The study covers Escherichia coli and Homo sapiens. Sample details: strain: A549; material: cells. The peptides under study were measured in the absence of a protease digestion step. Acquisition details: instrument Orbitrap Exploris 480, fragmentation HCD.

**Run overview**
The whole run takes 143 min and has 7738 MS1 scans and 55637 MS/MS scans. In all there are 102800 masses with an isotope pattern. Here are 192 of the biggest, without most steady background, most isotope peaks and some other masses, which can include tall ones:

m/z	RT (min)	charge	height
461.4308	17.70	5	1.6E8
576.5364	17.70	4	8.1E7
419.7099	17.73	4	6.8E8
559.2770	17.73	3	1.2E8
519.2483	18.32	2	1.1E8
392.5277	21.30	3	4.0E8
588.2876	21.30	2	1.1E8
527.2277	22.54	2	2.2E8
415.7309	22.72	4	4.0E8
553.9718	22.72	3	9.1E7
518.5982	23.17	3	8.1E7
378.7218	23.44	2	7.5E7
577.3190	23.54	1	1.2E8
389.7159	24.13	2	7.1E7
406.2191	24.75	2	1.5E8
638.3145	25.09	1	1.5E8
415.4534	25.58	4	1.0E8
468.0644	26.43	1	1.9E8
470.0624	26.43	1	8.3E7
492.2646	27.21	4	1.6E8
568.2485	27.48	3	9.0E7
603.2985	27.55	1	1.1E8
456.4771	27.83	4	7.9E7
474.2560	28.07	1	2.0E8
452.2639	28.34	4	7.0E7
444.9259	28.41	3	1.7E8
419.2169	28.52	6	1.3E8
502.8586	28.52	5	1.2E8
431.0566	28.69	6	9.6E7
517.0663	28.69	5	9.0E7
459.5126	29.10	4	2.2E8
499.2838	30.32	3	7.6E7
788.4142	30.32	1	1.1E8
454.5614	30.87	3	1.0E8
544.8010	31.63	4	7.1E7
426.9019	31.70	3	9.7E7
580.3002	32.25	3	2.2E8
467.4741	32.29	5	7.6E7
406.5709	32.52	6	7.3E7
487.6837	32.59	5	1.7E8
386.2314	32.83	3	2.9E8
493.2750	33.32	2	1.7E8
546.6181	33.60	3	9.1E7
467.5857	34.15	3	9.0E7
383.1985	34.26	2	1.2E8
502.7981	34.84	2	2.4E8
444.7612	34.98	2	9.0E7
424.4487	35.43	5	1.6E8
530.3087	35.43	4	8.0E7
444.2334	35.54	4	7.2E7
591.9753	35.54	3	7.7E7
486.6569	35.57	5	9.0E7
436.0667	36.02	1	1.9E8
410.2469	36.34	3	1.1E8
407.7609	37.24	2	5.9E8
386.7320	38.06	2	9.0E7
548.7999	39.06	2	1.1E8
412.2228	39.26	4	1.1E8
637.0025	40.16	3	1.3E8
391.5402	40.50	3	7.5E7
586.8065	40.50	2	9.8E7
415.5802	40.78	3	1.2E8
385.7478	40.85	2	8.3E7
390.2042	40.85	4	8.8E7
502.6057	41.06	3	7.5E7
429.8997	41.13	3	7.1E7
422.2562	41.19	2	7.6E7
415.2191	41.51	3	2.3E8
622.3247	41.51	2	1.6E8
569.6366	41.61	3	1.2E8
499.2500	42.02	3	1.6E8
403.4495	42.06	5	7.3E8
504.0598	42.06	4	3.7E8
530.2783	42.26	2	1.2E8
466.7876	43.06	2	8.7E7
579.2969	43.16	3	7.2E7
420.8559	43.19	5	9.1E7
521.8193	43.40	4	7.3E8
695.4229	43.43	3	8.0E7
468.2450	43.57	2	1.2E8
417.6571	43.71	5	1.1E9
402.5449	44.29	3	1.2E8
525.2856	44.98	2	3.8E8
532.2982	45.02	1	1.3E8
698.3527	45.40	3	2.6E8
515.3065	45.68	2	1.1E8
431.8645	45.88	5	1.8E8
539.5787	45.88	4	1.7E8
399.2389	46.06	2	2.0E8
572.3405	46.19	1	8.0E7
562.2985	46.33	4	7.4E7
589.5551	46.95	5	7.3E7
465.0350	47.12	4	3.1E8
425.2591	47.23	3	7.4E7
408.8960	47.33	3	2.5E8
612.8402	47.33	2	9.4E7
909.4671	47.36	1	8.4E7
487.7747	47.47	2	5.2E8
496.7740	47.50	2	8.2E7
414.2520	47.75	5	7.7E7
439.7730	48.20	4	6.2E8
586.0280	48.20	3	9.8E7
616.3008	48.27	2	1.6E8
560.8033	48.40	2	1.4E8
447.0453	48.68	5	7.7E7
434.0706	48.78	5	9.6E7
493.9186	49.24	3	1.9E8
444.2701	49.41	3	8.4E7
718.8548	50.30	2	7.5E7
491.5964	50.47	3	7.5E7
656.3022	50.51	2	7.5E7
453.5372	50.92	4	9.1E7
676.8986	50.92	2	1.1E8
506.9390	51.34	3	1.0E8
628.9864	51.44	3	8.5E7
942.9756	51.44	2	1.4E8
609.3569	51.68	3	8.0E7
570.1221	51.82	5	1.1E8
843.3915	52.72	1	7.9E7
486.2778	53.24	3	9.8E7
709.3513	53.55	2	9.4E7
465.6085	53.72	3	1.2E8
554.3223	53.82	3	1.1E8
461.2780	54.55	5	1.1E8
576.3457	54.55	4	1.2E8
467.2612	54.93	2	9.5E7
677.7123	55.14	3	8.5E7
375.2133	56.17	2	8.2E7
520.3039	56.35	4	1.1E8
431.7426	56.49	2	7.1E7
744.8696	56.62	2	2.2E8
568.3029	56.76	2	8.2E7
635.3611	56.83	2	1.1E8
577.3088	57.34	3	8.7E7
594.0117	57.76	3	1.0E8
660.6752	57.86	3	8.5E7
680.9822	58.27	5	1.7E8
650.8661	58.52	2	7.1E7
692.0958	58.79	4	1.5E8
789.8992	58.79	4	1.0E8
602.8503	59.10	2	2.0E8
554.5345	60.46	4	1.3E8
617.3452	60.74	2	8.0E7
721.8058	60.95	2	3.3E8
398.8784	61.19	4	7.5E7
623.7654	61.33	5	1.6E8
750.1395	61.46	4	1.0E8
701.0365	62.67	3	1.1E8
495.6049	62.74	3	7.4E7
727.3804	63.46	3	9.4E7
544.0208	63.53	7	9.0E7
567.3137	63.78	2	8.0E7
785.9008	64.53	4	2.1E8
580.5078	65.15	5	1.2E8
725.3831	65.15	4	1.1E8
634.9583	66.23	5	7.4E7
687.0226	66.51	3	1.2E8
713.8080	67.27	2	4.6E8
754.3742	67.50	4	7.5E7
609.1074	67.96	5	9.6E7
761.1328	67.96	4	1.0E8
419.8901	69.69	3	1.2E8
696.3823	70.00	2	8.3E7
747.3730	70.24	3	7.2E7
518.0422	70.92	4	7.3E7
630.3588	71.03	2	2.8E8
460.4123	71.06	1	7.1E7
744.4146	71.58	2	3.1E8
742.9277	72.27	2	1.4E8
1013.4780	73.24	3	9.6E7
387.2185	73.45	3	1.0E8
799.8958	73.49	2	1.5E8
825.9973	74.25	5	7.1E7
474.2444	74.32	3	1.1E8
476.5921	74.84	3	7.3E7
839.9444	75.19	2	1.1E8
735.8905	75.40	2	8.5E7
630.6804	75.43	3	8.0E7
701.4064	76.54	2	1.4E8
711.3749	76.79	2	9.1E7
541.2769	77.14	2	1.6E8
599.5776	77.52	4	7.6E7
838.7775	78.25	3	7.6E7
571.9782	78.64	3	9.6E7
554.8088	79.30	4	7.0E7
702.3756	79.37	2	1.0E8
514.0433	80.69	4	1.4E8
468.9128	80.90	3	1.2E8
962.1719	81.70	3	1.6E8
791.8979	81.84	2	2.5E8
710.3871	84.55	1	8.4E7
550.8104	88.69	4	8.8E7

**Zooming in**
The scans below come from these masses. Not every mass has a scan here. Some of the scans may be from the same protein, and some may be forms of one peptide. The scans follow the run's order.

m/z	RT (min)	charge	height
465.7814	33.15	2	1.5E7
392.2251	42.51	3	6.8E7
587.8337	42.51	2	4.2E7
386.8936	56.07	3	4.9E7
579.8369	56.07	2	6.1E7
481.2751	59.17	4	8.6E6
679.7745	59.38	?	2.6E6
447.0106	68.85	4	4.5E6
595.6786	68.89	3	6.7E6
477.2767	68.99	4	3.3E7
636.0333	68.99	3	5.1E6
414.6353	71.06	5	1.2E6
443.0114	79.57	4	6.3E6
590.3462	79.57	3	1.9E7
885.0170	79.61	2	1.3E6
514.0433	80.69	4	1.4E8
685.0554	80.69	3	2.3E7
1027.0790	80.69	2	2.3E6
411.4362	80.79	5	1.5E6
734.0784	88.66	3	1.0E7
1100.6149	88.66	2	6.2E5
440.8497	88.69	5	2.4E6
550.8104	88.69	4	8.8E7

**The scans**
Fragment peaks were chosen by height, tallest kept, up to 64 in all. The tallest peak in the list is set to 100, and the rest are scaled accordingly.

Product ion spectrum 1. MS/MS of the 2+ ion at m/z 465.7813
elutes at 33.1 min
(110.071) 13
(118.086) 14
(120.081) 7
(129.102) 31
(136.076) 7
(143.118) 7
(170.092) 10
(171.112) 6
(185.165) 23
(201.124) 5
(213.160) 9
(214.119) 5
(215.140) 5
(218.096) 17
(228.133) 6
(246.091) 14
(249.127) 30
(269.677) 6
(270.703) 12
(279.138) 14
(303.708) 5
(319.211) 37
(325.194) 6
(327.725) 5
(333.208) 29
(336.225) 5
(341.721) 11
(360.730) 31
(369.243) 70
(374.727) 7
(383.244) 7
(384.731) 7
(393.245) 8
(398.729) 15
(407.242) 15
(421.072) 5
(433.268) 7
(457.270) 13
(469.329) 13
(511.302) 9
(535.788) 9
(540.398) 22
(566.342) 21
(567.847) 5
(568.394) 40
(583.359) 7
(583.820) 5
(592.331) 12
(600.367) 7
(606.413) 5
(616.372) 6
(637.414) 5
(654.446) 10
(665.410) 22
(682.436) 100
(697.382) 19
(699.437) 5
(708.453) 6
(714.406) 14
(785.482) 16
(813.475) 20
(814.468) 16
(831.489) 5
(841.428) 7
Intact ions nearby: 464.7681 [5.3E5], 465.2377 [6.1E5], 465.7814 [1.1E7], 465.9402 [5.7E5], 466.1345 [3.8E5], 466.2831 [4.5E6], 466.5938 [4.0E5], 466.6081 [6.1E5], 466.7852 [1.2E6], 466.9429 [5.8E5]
ID: RKLAVNMV
Estimated confidence: possible
Protein: Tubulin beta chain (TUBB, P07437) (or a close relative), if the peptide is right
Marked peaks:
  118.086 y1
  249.127 y2
  333.208 b6-NH3++
  341.721 b6++
  398.729 b7-NH3++
  407.242 b7++
  457.270 prec-NH3++
  469.329 b4
  540.398 a5
  568.394 b5
  665.410 b6-NH3
  682.436 b6
  785.482 a7
  813.475 b7

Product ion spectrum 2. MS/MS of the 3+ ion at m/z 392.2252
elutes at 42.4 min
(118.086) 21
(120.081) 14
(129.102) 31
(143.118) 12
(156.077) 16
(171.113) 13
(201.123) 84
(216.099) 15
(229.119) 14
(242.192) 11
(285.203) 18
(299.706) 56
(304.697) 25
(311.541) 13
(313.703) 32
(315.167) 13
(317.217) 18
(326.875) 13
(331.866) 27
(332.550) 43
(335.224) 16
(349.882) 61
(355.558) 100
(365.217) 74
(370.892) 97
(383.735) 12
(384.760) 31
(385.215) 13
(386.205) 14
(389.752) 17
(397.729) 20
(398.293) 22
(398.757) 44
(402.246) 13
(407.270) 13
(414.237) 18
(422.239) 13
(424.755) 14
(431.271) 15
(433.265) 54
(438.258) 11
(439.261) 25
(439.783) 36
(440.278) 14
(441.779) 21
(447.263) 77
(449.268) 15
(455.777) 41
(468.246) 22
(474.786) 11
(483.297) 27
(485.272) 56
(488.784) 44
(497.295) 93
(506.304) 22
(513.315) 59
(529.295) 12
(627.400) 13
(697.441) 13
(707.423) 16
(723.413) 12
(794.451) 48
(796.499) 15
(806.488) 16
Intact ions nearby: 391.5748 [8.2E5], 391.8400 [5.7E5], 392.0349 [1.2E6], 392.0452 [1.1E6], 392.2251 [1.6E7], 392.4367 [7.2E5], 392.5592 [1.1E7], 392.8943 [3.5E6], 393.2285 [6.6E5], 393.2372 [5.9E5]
ID: DLRKLAVNM(+15.99)V
Estimated confidence: confident
Protein: Tubulin beta chain (TUBB, P07437) (or a close relative)
Marked peaks:
  118.086 y1
  201.123 a2
  229.119 b2
  304.697 b5-H2O++
  313.703 b5++
  315.167 y3-CH4SO
  370.892 prec-CH4SO+++
  385.215 b3
  389.752 b7-H2O++
  398.757 b7++
  414.237 y4-CH4SO
  447.263 b8-NH3++
  455.777 b8++
  485.272 y5-CH4SO
  513.315 b4
  529.295 b9++
  697.441 b6
  796.499 b7

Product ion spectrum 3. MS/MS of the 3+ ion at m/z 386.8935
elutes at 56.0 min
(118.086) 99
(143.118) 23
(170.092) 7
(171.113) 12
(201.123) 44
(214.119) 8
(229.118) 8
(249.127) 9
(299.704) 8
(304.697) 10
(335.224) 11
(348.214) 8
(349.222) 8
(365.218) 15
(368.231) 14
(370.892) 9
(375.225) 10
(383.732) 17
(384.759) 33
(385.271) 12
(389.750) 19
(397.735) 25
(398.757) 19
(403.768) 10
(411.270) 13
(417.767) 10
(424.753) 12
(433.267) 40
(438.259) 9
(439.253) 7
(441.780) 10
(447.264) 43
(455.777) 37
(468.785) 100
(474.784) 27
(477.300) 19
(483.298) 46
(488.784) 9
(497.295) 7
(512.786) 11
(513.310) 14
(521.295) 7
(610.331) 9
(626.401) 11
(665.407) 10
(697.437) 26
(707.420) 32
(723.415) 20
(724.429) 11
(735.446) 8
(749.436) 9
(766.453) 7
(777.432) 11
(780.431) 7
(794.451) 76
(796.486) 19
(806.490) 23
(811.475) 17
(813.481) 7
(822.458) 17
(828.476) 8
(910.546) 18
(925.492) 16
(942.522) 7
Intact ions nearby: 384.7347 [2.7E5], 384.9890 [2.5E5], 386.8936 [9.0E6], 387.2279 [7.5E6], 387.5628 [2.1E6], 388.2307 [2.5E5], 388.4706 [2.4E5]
Compared with scan 2, the neutral mass is about 16.00 Da lighter. Recurring here: that scan's b2, b4, b6, b7++, b8++ and y1. Shifted by that mass, divided by the ion's charge: that scan's b9++ to 521.295.
ID: DLRKLAVNMV
Estimated confidence: confident
Protein: Tubulin beta chain (TUBB, P07437) (or a close relative)
Marked peaks:
  118.086 y1
  201.123 a2
  229.118 b2
  249.127 y2
  304.697 b5-H2O++
  349.222 b6++
  389.750 b7-H2O++
  398.757 b7++
  447.264 b8-NH3++
  455.777 b8++
  512.786 b9-NH3++
  513.310 b4
  521.295 b9++
  626.401 b5
  697.437 b6
  910.546 b8

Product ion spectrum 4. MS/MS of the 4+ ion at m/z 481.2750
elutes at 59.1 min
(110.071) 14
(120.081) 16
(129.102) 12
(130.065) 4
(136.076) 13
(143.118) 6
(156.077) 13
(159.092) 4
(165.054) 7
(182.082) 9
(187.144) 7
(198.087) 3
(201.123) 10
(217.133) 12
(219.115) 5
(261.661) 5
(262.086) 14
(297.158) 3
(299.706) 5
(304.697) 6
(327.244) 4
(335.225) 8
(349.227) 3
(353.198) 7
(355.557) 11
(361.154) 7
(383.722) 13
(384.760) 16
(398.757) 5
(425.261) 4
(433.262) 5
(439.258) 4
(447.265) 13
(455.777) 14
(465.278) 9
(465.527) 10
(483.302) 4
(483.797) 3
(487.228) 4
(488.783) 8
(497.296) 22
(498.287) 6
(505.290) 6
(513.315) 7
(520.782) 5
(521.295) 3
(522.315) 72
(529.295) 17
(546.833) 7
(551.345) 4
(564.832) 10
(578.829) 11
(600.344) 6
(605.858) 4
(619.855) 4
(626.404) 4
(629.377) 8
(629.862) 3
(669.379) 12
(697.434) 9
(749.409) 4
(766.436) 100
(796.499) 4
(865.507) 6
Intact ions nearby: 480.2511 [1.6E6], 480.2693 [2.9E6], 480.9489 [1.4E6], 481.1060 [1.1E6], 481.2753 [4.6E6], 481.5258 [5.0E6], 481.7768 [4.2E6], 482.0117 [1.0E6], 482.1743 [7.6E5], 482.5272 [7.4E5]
Compared with scan 2, this peptide measures about 747.42 Da heavier. Recurring here: scan 2's b4, b6, b7, b7++, b8++ and b9++. Shifted by that mass: that scan's y1 to 865.507 (y7 here).
ID: DLRKLAVNM(+15.99)VPFPRLH
Estimated confidence: confident
Protein: Tubulin beta chain (TUBB, P07437) (or a close relative)
Marked peaks:
  110.071 immonium H
  120.081 immonium F
  156.077 y1
  201.123 a2
  261.661 y4++
  262.086 int(NM(+15.99))
  304.697 b5-H2O++
  349.227 b6++
  353.198 b9+++
  361.154 int(VNM(+15.99))
  383.722 y6++
  398.757 b7++
  425.261 y3
  433.262 y7++
  447.265 b8-NH3++
  455.777 b8++
  465.278 prec-CH4SO++++
  465.527 prec-CH4SO++++ iso1
  505.290 y4-NH3
  513.315 b4
  520.782 b9-NH3++
  522.315 y4
  529.295 b9++
  578.829 b10++
  626.404 b5
  669.379 y5
  697.434 b6
  749.409 b13++
  766.436 y6
  796.499 b7
  865.507 y7

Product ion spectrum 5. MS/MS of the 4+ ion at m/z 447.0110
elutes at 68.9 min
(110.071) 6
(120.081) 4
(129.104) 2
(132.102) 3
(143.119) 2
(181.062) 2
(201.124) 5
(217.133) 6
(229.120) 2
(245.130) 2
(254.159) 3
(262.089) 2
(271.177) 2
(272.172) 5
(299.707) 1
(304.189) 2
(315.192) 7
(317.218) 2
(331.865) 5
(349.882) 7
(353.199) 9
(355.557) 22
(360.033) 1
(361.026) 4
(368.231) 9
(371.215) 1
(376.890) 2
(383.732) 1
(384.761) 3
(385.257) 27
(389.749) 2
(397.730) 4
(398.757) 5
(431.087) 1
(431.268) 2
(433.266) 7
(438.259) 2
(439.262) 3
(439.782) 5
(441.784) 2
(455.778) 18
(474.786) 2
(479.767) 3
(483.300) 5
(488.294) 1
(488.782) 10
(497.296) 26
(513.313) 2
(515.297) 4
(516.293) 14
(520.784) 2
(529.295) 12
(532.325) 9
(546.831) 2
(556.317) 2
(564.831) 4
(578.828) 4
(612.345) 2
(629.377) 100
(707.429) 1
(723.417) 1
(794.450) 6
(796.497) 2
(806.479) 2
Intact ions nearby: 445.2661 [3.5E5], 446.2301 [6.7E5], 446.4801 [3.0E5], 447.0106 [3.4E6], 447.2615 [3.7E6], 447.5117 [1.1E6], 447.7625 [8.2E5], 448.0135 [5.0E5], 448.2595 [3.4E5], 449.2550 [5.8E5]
Relative to scan 4, this peptide measures about 137.06 Da lighter. Recurring here: that scan's b4, b7, b7++, b8++, b9++, b9+++ and b10++. Moved by the same mass, divided by the ion's charge: scan 4's y4 to 385.257 (y3 here), y5 to 532.325 (y4 here), y6 to 629.377 (y5 here), y6++ to 315.192 (y5++ here).
ID: DLRKLAVNM(+15.99)VPFPRL
Estimated confidence: confident
Protein: Tubulin beta chain (TUBB, P07437) (or a close relative)
Marked peaks:
  120.081 immonium F
  132.102 y1
  201.124 a2
  217.133 int(PF-CO)
  229.120 b2
  245.130 int(PF)
  254.159 int(PR)
  271.177 y2-NH3
  304.189 b8+++
  315.192 y5++
  353.199 b9+++
  368.231 y3-NH3
  385.257 y3
  389.749 b7-H2O++
  398.757 b7++
  455.778 b8++
  513.313 b4
  515.297 y4-NH3
  520.784 b9-NH3++
  529.295 b9++
  532.325 y4
  578.828 b10++
  612.345 y5-NH3
  629.377 y5
  796.497 b7

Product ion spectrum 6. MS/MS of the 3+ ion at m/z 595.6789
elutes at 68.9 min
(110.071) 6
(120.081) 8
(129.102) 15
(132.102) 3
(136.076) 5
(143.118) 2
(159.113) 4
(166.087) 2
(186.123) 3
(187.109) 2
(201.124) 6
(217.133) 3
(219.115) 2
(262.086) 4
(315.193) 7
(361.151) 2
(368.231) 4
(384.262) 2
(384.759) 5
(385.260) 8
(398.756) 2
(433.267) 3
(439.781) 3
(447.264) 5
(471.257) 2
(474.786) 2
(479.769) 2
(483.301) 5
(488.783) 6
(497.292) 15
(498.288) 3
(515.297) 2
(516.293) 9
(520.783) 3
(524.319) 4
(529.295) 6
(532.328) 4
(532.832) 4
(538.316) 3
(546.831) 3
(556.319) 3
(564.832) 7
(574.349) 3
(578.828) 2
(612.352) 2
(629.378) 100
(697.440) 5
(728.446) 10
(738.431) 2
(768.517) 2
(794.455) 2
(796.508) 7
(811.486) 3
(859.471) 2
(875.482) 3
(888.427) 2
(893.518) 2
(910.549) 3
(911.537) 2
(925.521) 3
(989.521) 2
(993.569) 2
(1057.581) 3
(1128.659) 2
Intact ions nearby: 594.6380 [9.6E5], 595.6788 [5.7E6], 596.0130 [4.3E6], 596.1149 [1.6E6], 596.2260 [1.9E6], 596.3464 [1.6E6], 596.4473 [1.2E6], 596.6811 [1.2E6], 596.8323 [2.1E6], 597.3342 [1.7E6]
Same neutral mass as scan 5, in a different charge state and at about the same time. Shared peaks include that scan's b7++, b9++, b10++, y1, y3, y4, y5 and y5++.
ID: DLRKLAVNM(+15.99)VPFPRL
Estimated confidence: confident
Protein: Tubulin beta chain (TUBB, P07437) (or a close relative)
Marked peaks:
  120.081 immonium F
  132.102 y1
  201.124 a2
  262.086 int(NM(+15.99))
  315.193 y5++
  368.231 y3-NH3
  385.260 y3
  398.756 b7++
  447.264 b8-NH3++
  515.297 y4-NH3
  520.783 b9-NH3++
  529.295 b9++
  532.328 y4
  574.349 prec-CH4SO+++
  578.828 b10++
  612.352 y5-NH3
  629.378 y5
  697.440 b6
  728.446 y6
  796.508 b7
  811.486 y7-CH4SO
  875.482 y7
  893.518 b8-NH3
  910.549 b8
  925.521 y8-CH4SO
  989.521 y8
  1057.581 b9

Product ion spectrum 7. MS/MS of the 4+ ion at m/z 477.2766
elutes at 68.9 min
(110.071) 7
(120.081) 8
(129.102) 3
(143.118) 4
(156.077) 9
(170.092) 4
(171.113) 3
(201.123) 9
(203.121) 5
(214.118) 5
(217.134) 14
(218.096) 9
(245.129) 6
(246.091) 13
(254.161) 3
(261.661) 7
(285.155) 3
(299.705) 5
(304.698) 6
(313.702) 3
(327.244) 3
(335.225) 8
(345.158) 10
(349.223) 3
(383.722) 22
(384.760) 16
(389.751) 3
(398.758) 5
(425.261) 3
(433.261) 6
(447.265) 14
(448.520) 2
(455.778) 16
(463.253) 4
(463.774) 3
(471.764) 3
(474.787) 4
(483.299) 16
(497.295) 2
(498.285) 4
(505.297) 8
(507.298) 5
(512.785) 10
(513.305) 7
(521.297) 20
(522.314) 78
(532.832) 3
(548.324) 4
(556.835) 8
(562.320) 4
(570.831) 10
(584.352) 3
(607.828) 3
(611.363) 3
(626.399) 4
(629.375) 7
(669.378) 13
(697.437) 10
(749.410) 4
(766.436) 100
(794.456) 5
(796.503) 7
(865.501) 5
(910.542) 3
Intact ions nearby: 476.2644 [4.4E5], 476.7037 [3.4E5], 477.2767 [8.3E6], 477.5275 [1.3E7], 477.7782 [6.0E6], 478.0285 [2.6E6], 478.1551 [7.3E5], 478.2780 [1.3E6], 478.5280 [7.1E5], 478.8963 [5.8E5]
Relative to scan 4, the neutral mass is about 15.99 Da lighter. Recurring here: that scan's y3, y4, y4++, y5, y6, y6++, y7 and y7++. Shifted by that mass, divided by the ion's charge: scan 4's b9++ to 521.297, b10++ to 570.831.
ID: DLRKLAVNMVPFPRLH
Estimated confidence: confident
Protein: Tubulin beta chain (TUBB, P07437) (or a close relative)
Marked peaks:
  110.071 immonium H
  120.081 immonium F
  143.118 int(AV-CO)
  156.077 y1
  171.113 int(AV)
  201.123 a2
  214.118 int(VN)
  217.134 int(PF-CO)
  218.096 int(NM-CO)
  245.129 int(PF)
  246.091 int(NM)
  254.161 int(PR)
  261.661 y4++
  285.155 int(AVN)
  304.698 b5-H2O++
  313.702 b5++
  345.158 int(VNM)
  349.223 b6++
  383.722 y6++
  389.751 b7-H2O++
  398.758 b7++
  425.261 y3
  433.261 y7++
  447.265 b8-NH3++
  448.520 y15++++
  455.778 b8++
  498.285 int(PFPR)
  512.785 b9-NH3++
  521.297 b9++
  522.314 y4
  562.320 b10-NH3++
  570.831 b10++
  584.352 b15+++
  611.363 int(PFPRL)
  626.399 b5
  669.378 y5
  697.437 b6
  749.410 y6-NH3
  766.436 y6
  796.503 b7
  865.501 y7
  910.542 b8

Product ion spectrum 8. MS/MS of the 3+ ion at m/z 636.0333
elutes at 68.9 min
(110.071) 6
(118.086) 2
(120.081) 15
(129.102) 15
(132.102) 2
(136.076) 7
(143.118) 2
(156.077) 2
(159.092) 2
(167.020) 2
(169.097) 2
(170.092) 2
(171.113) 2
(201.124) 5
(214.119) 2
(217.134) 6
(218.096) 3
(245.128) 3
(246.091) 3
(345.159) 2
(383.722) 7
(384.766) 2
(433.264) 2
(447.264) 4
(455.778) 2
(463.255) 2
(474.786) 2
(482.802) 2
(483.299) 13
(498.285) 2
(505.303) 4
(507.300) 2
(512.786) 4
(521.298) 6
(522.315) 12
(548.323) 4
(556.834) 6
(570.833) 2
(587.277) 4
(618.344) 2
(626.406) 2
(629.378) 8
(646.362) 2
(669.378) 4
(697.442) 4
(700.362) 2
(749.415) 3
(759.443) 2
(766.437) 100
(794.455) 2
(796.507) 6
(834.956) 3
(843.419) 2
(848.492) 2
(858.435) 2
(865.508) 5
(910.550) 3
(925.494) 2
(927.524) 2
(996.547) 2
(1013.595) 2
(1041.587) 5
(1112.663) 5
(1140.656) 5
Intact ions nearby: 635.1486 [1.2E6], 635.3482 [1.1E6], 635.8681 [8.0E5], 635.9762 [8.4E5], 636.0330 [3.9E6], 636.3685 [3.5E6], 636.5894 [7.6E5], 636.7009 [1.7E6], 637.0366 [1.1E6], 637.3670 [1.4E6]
The same neutral mass as scan 7, at another charge and at about the same time. The peaks in common include scan 7's b9++, b10++, y1, y4, y5, y6, y6++ and y7.
ID: DLRKLAVNMVPFPRLH
Estimated confidence: confident
Protein: Tubulin beta chain (TUBB, P07437) (or a close relative)
Marked peaks:
  110.071 immonium H
  120.081 immonium F
  143.118 int(AV-CO)
  156.077 y1
  171.113 int(AV)
  201.124 a2
  214.119 int(VN)
  217.134 int(PF-CO)
  218.096 int(NM-CO)
  245.128 int(PF)
  246.091 int(NM)
  345.159 int(VNM)
  383.722 y6++
  447.264 b8-NH3++
  455.778 b8++
  498.285 int(PFPR)
  512.786 b9-NH3++
  521.298 b9++
  522.315 y4
  570.833 b10++
  626.406 b5
  669.378 y5
  697.442 b6
  749.415 y6-NH3
  766.437 y6
  796.507 b7
  865.508 y7
  910.550 b8
  996.547 y8
  1013.595 a9
  1041.587 b9
  1112.663 a10
  1140.656 b10

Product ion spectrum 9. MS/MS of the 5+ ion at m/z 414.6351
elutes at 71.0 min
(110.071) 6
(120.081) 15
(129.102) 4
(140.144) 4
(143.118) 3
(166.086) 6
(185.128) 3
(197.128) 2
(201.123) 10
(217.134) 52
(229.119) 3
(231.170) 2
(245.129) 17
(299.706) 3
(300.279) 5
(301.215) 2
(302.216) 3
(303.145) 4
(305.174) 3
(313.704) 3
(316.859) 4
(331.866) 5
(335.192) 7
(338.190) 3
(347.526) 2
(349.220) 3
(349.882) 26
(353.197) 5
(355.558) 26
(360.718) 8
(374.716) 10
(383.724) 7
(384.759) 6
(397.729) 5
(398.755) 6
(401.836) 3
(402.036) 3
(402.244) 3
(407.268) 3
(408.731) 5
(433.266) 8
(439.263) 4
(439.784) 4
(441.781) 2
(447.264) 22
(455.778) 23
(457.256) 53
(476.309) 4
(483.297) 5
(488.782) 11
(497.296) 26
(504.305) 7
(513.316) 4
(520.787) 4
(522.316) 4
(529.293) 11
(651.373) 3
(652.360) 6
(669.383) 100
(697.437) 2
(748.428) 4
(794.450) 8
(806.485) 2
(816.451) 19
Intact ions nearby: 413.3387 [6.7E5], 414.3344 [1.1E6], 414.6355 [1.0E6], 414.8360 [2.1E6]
Relative to scan 4, the neutral mass is about 147.07 Da heavier. Recurring here: that scan's b4, b6, b6++, b7++, b8++, b9++ and b9+++. Moved by the same mass, divided by the ion's charge: that scan's y1 to 303.145 (y2 here), y4 to 669.383 (y5 here), y4++ to 335.192 (y5++ here), y5 to 816.451 (y6 here), y6++ to 457.256 (y7++ here).
ID: DLRKLAVNM(+15.99)VPFPRLHF
Estimated confidence: confident
Protein: Tubulin beta chain (TUBB, P07437) (or a close relative)
Marked peaks:
  110.071 immonium H
  120.081 immonium F
  166.086 y1
  185.128 int(LA)
  197.128 int(VP)
  201.123 a2
  217.134 int(PF-CO)
  229.119 b2
  245.129 int(PF)
  303.145 y2
  305.174 y7+++
  313.704 b5++
  335.192 y5++
  338.190 y8+++
  349.220 b6++
  353.197 b9+++
  398.755 b7++
  401.836 prec-CH4SO^5
  402.036 prec-CH4SO^5 iso1
  408.731 y6++
  447.264 b8-NH3++
  455.778 b8++
  457.256 y7++
  504.305 int(PRLH)
  513.316 b4
  520.787 b9-NH3++
  529.293 b9++
  652.360 y5-NH3
  669.383 y5
  697.437 b6
  748.428 int(PFPRLH)
  816.451 y6

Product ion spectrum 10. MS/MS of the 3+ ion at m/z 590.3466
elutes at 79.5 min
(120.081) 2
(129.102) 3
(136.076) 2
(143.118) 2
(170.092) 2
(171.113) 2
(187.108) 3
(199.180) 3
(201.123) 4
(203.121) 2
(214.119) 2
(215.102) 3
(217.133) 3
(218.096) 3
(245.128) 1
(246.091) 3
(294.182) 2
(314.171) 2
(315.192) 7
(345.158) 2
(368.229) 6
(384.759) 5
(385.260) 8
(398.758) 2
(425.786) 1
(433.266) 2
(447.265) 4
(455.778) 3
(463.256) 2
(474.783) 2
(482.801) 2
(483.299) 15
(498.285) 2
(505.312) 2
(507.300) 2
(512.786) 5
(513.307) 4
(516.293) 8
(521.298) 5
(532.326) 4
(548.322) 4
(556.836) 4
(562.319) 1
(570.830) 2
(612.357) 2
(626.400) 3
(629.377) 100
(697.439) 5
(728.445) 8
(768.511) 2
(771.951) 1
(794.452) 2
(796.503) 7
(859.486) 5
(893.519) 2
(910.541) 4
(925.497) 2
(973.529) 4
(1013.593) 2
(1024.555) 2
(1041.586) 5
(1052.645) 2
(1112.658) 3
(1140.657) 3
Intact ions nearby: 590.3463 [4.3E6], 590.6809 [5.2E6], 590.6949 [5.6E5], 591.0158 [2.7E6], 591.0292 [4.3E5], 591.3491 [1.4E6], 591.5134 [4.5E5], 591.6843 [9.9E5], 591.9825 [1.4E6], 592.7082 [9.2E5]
Against scan 6, this peptide measures about 16.00 Da lighter. Shared peaks include that scan's b7, b7++, b8, y3, y4, y5, y5++ and y6. Moved by the same mass, divided by the ion's charge: scan 6's b9 to 1041.586, b9++ to 521.298, b10++ to 570.830, y7 to 859.486, y8 to 973.529.
ID: DLRKLAVNMVPFPRL
Estimated confidence: confident
Protein: Tubulin beta chain (TUBB, P07437) (or a close relative)
Marked peaks:
  120.081 immonium F
  143.118 int(AV-CO)
  171.113 int(AV)
  201.123 a2
  214.119 int(VN)
  217.133 int(PF-CO)
  218.096 int(NM-CO)
  245.128 int(PF)
  246.091 int(NM)
  315.192 y5++
  345.158 int(VNM)
  368.229 y3-NH3
  385.260 y3
  398.758 b7++
  447.265 b8-NH3++
  455.778 b8++
  498.285 int(PFPR)
  512.786 b9-NH3++
  521.298 b9++
  532.326 y4
  562.319 b10-NH3++
  570.830 b10++
  612.357 y5-NH3
  626.400 b5
  629.377 y5
  697.439 b6
  728.445 y6
  768.511 a7
  796.503 b7
  859.486 y7
  893.519 b8-NH3
  910.541 b8
  973.529 y8
  1013.593 a9
  1024.555 b9-NH3
  1041.586 b9
  1112.658 a10
  1140.657 b10

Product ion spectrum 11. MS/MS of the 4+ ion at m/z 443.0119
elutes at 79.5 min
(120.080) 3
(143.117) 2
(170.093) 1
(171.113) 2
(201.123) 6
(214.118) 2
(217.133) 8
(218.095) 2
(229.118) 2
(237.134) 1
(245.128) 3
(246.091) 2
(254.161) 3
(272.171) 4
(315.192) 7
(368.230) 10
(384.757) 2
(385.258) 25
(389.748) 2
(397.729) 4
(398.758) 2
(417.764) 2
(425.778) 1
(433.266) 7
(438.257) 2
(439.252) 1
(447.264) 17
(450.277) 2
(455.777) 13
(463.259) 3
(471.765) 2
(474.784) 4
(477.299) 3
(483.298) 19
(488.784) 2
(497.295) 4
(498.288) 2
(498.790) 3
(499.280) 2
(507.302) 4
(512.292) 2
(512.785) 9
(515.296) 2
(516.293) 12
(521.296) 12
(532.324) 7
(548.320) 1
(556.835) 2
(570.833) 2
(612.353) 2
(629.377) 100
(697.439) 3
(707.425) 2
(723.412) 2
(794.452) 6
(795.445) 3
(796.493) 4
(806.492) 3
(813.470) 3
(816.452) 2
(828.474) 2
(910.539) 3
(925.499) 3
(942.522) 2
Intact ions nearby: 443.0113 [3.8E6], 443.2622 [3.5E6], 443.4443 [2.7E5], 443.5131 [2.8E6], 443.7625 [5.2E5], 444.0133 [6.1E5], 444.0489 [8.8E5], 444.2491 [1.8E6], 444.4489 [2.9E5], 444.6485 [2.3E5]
The same neutral mass as scan 10, in a different charge state and at about the same time. Shared peaks include scan 10's b8, b8++, b9++, b10++, y3, y4, y5 and y5++.
ID: DLRKLAVNMVPFPRL
Estimated confidence: confident
Protein: Tubulin beta chain (TUBB, P07437) (or a close relative)
Marked peaks:
  120.080 immonium F
  143.117 int(AV-CO)
  171.113 int(AV)
  201.123 a2
  214.118 int(VN)
  217.133 int(PF-CO)
  218.095 int(NM-CO)
  229.118 b2
  245.128 int(PF)
  246.091 int(NM)
  254.161 int(PR)
  315.192 y5++
  368.230 y3-NH3
  385.258 y3
  389.748 b7-H2O++
  398.758 b7++
  447.264 b8-NH3++
  455.777 b8++
  512.292 b9-H2O++
  512.785 b9-NH3++
  515.296 y4-NH3
  521.296 b9++
  532.324 y4
  570.833 b10++
  612.353 y5-NH3
  629.377 y5
  697.439 b6
  796.493 b7
  910.539 b8

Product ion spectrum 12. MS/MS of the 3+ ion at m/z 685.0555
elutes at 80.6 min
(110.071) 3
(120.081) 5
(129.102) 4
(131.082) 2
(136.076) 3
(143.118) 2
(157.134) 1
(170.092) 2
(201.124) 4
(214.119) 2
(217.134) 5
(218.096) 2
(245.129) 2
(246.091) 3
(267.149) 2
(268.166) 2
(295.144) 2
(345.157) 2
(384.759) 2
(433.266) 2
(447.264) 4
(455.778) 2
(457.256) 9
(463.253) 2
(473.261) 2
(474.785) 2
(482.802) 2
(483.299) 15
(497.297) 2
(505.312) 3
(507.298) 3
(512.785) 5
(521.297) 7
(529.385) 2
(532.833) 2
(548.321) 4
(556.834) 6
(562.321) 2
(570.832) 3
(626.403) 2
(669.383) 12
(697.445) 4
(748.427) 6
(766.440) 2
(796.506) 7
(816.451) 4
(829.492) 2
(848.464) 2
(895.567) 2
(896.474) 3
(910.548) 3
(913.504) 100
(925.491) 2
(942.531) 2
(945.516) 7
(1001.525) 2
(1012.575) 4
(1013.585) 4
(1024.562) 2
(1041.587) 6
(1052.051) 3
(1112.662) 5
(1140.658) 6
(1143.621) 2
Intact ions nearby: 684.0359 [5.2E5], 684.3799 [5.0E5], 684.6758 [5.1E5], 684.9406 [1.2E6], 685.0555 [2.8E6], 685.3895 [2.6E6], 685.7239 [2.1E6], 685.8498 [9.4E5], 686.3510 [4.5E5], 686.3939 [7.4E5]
Against scan 9, the neutral mass is about 15.99 Da lighter. Recurring here: that scan's b8++, y5, y6 and y7++. Moved by the same mass, divided by the ion's charge: that scan's b9++ to 521.297.
ID: DLRKLAVNMVPFPRLHF
Estimated confidence: confident
Protein: Tubulin beta chain (TUBB, P07437) (or a close relative)
Marked peaks:
  110.071 immonium H
  120.081 immonium F
  201.124 a2
  214.119 int(VN)
  217.134 int(PF-CO)
  218.096 int(NM-CO)
  245.129 int(PF)
  246.091 int(NM)
  345.157 int(VNM)
  447.264 b8-NH3++
  455.778 b8++
  457.256 y7++
  512.785 b9-NH3++
  521.297 b9++
  562.321 b10-NH3++
  570.832 b10++
  626.403 b5
  669.383 y5
  748.427 int(PFPRLH)
  796.506 b7
  816.451 y6
  896.474 y7-NH3
  910.548 b8
  913.504 y7
  1012.575 y8
  1013.585 y8 iso1
  1024.562 b9-NH3
  1041.587 b9
  1112.662 a10
  1140.658 b10
  1143.621 y9

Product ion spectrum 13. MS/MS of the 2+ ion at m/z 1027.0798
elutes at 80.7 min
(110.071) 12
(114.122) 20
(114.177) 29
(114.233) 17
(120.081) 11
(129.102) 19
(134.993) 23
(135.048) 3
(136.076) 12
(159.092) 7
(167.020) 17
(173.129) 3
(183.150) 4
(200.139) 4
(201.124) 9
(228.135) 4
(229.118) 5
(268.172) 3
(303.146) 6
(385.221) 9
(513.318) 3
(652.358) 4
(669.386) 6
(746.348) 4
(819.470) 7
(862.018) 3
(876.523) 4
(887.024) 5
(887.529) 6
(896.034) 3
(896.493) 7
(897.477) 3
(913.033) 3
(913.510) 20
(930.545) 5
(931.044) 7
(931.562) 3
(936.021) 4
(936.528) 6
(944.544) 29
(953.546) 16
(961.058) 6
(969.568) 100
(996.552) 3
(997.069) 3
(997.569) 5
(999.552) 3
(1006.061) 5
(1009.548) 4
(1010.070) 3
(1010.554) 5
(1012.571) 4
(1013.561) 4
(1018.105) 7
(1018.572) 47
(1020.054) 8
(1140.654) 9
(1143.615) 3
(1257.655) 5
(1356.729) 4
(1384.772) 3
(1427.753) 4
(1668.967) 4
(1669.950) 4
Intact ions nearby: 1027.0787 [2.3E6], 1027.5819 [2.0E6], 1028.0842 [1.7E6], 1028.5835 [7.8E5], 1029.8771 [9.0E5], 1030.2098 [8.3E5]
The same neutral mass as scan 12, at another charge and at about the same time. Shared peaks include scan 12's b10, y5, y7, y8 and y9.
ID: DLRKLAVNMVPFPRLHF
Estimated confidence: confident
Protein: Tubulin beta chain (TUBB, P07437) (or a close relative)
Marked peaks:
  110.071 immonium H
  120.081 immonium F
  201.124 a2
  229.118 b2
  303.146 y2
  385.221 b3
  513.318 b4
  652.358 y5-NH3
  669.386 y5
  819.470 b14++
  896.493 y7-NH3
  913.033 y15++
  913.510 y7
  936.021 b16-NH3++
  936.528 b16-NH3++ iso1
  944.544 b16++
  961.058 y16-NH3++
  969.568 y16++
  1012.571 y8
  1018.572 prec-NH3++
  1140.654 b10
  1143.615 y9
  1257.655 y10
  1356.729 y11
  1384.772 b12
  1427.753 y12
  1668.967 y14

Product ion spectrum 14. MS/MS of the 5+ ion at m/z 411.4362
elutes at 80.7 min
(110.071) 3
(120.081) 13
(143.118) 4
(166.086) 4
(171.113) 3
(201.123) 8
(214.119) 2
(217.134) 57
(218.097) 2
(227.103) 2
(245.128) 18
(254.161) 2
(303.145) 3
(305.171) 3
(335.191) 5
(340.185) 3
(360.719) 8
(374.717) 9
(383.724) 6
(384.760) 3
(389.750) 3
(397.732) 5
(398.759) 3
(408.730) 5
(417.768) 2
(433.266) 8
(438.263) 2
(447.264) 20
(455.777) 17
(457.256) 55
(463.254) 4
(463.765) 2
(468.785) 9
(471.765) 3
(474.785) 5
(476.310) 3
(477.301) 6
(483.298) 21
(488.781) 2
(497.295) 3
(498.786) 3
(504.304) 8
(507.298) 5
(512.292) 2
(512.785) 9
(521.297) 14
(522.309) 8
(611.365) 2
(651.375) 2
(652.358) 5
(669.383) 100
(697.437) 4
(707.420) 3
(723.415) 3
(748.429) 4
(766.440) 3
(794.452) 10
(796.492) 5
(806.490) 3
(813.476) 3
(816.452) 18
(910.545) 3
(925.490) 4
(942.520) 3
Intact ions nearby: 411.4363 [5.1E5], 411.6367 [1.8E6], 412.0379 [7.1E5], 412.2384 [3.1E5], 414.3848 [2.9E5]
The same neutral mass as scan 12, at another charge and at about the same time. The peaks in common include that scan's b8, b8++, b9++, y5, y6 and y7++.
ID: DLRKLAVNMVPFPRLHF
Estimated confidence: confident
Protein: Tubulin beta chain (TUBB, P07437) (or a close relative)
Marked peaks:
  110.071 immonium H
  120.081 immonium F
  143.118 int(AV-CO)
  166.086 y1
  171.113 int(AV)
  201.123 a2
  214.119 int(VN)
  217.134 int(PF-CO)
  245.128 int(PF)
  254.161 int(PR)
  303.145 y2
  305.171 y7+++
  335.191 y5++
  389.750 b7-H2O++
  398.759 b7++
  408.730 y6++
  447.264 b8-NH3++
  455.777 b8++
  457.256 y7++
  504.304 int(PRLH)
  512.292 b9-H2O++
  512.785 b9-NH3++
  521.297 b9++
  611.365 int(PFPRL)
  652.358 y5-NH3
  669.383 y5
  697.437 b6
  748.429 int(PFPRLH)
  816.452 y6
  910.545 b8

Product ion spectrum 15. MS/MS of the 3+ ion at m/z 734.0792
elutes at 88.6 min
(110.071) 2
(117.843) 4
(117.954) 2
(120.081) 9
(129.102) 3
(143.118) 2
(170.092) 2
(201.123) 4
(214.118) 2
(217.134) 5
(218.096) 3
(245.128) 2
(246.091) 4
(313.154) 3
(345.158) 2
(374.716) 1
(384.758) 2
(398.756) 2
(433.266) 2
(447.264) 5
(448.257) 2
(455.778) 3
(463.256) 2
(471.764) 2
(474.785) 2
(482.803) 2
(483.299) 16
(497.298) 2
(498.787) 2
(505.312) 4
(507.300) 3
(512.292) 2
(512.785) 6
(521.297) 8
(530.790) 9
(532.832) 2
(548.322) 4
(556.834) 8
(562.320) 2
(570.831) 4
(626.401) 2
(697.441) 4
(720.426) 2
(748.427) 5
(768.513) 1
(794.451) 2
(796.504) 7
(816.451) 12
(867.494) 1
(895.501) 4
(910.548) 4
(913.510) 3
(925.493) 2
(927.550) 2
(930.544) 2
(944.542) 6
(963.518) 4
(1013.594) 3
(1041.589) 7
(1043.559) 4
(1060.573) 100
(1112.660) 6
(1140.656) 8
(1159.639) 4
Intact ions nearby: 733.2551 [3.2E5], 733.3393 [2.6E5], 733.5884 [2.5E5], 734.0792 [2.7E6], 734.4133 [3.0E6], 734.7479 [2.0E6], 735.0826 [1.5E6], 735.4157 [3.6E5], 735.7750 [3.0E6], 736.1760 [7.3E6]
Compared with scan 13, this peptide measures about 147.07 Da heavier. Shared peaks include scan 13's b10 and b16++. Shifted by that mass: scan 13's y5 to 816.451 (y6 here), y7 to 1060.573 (y8 here), y8 to 1159.639 (y9 here).
ID: DLRKLAVNMVPFPRLHFF
Estimated confidence: confident
Protein: Tubulin beta chain (TUBB, P07437) (or a close relative)
Marked peaks:
  110.071 immonium H
  120.081 immonium F
  201.123 a2
  214.118 int(VN)
  217.134 int(PF-CO)
  218.096 int(NM-CO)
  245.128 int(PF)
  246.091 int(NM)
  313.154 y2
  345.158 int(VNM)
  398.756 b7++
  447.264 b8-NH3++
  455.778 b8++
  512.292 b9-H2O++
  512.785 b9-NH3++
  521.297 b9++
  530.790 y8++
  562.320 b10-NH3++
  570.831 b10++
  626.401 b5
  697.441 b6
  748.427 int(PFPRLH)
  768.513 a7
  796.504 b7
  816.451 y6
  867.494 b15-NH3++
  910.548 b8
  944.542 b16++
  963.518 y7
  1013.594 a9
  1041.589 b9
  1060.573 y8
  1112.660 a10
  1140.656 b10
  1159.639 y9

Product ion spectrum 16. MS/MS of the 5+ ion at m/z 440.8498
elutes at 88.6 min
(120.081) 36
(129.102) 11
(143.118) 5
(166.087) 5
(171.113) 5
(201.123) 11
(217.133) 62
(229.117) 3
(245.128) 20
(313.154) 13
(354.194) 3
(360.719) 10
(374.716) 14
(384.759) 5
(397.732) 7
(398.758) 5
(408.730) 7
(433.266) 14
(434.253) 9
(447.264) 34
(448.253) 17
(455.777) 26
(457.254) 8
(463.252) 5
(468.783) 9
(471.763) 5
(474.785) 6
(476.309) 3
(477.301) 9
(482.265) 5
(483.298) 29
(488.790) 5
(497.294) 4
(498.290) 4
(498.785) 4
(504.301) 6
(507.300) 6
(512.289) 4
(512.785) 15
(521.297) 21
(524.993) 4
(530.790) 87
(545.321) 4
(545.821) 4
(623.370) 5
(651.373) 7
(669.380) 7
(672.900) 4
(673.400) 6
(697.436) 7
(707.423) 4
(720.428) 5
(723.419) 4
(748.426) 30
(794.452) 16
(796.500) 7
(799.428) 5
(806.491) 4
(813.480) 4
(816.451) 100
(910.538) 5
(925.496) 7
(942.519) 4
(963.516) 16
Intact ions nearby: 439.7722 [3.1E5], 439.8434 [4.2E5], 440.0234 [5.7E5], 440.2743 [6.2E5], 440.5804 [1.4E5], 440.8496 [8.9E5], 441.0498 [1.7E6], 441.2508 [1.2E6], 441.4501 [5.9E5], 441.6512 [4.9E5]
Same neutral mass as scan 15, in a different charge state and at about the same time. Shared peaks include that scan's b7++, b8, b8++, b9++, y2, y6, y7 and y8++.
ID: DLRKLAVNMVPFPRLHFF
Estimated confidence: confident
Protein: Tubulin beta chain (TUBB, P07437) (or a close relative)
Marked peaks:
  120.081 immonium F
  143.118 int(AV-CO)
  166.087 y1
  171.113 int(AV)
  201.123 a2
  217.133 int(PF-CO)
  229.117 b2
  245.128 int(PF)
  313.154 y2
  354.194 y8+++
  398.758 b7++
  408.730 y6++
  447.264 b8-NH3++
  455.777 b8++
  482.265 y7++
  504.301 int(PRLH)
  512.289 b9-H2O++
  512.785 b9-NH3++
  521.297 b9++
  530.790 y8++
  651.373 int(PRLHF)
  697.436 b6
  748.426 int(PFPRLH)
  796.500 b7
  799.428 y6-NH3
  816.451 y6
  910.538 b8
  963.516 y7

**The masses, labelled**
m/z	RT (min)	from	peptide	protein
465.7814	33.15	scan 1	RKLAVNMV (uncertain)	TUBB (or a close relative), if the peptide is right
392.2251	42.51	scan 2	DLRKLAVNM(+15.99)V	TUBB (or a close relative)
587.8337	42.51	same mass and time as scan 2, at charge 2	DLRKLAVNM(+15.99)V	TUBB (or a close relative)
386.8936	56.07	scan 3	DLRKLAVNMV	TUBB (or a close relative)
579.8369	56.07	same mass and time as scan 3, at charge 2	DLRKLAVNMV	TUBB (or a close relative)
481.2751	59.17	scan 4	DLRKLAVNM(+15.99)VPFPRLH	TUBB (or a close relative)
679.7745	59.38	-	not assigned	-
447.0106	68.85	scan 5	DLRKLAVNM(+15.99)VPFPRL	TUBB (or a close relative)
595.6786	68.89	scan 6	DLRKLAVNM(+15.99)VPFPRL	TUBB (or a close relative)
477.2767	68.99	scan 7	DLRKLAVNMVPFPRLH	TUBB (or a close relative)
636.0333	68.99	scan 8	DLRKLAVNMVPFPRLH	TUBB (or a close relative)
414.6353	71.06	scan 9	DLRKLAVNM(+15.99)VPFPRLHF	TUBB (or a close relative)
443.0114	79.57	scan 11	DLRKLAVNMVPFPRL	TUBB (or a close relative)
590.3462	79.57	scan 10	DLRKLAVNMVPFPRL	TUBB (or a close relative)
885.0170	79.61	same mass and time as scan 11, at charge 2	DLRKLAVNMVPFPRL	TUBB (or a close relative)
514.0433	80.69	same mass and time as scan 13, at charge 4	DLRKLAVNMVPFPRLHF	TUBB (or a close relative)
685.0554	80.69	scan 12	DLRKLAVNMVPFPRLHF	TUBB (or a close relative)
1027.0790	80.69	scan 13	DLRKLAVNMVPFPRLHF	TUBB (or a close relative)
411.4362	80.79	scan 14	DLRKLAVNMVPFPRLHF	TUBB (or a close relative)
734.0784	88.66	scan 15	DLRKLAVNMVPFPRLHFF	TUBB (or a close relative)
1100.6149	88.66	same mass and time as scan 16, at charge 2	DLRKLAVNMVPFPRLHFF	TUBB (or a close relative)
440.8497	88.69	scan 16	DLRKLAVNMVPFPRLHFF	TUBB (or a close relative)
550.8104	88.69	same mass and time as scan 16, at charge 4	DLRKLAVNMVPFPRLHFF	TUBB (or a close relative)

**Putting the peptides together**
- Scans 2, 3, 4, 5, 6, 7, 8, 9, 10, 11, 12, 13, 14, 15 and 16: 5 peptides of Tubulin beta chain (TUBB, P07437). These scans cover residues 249-266 of its 444 residues. Each could also come from a close relative. Scan 1 may belong here too.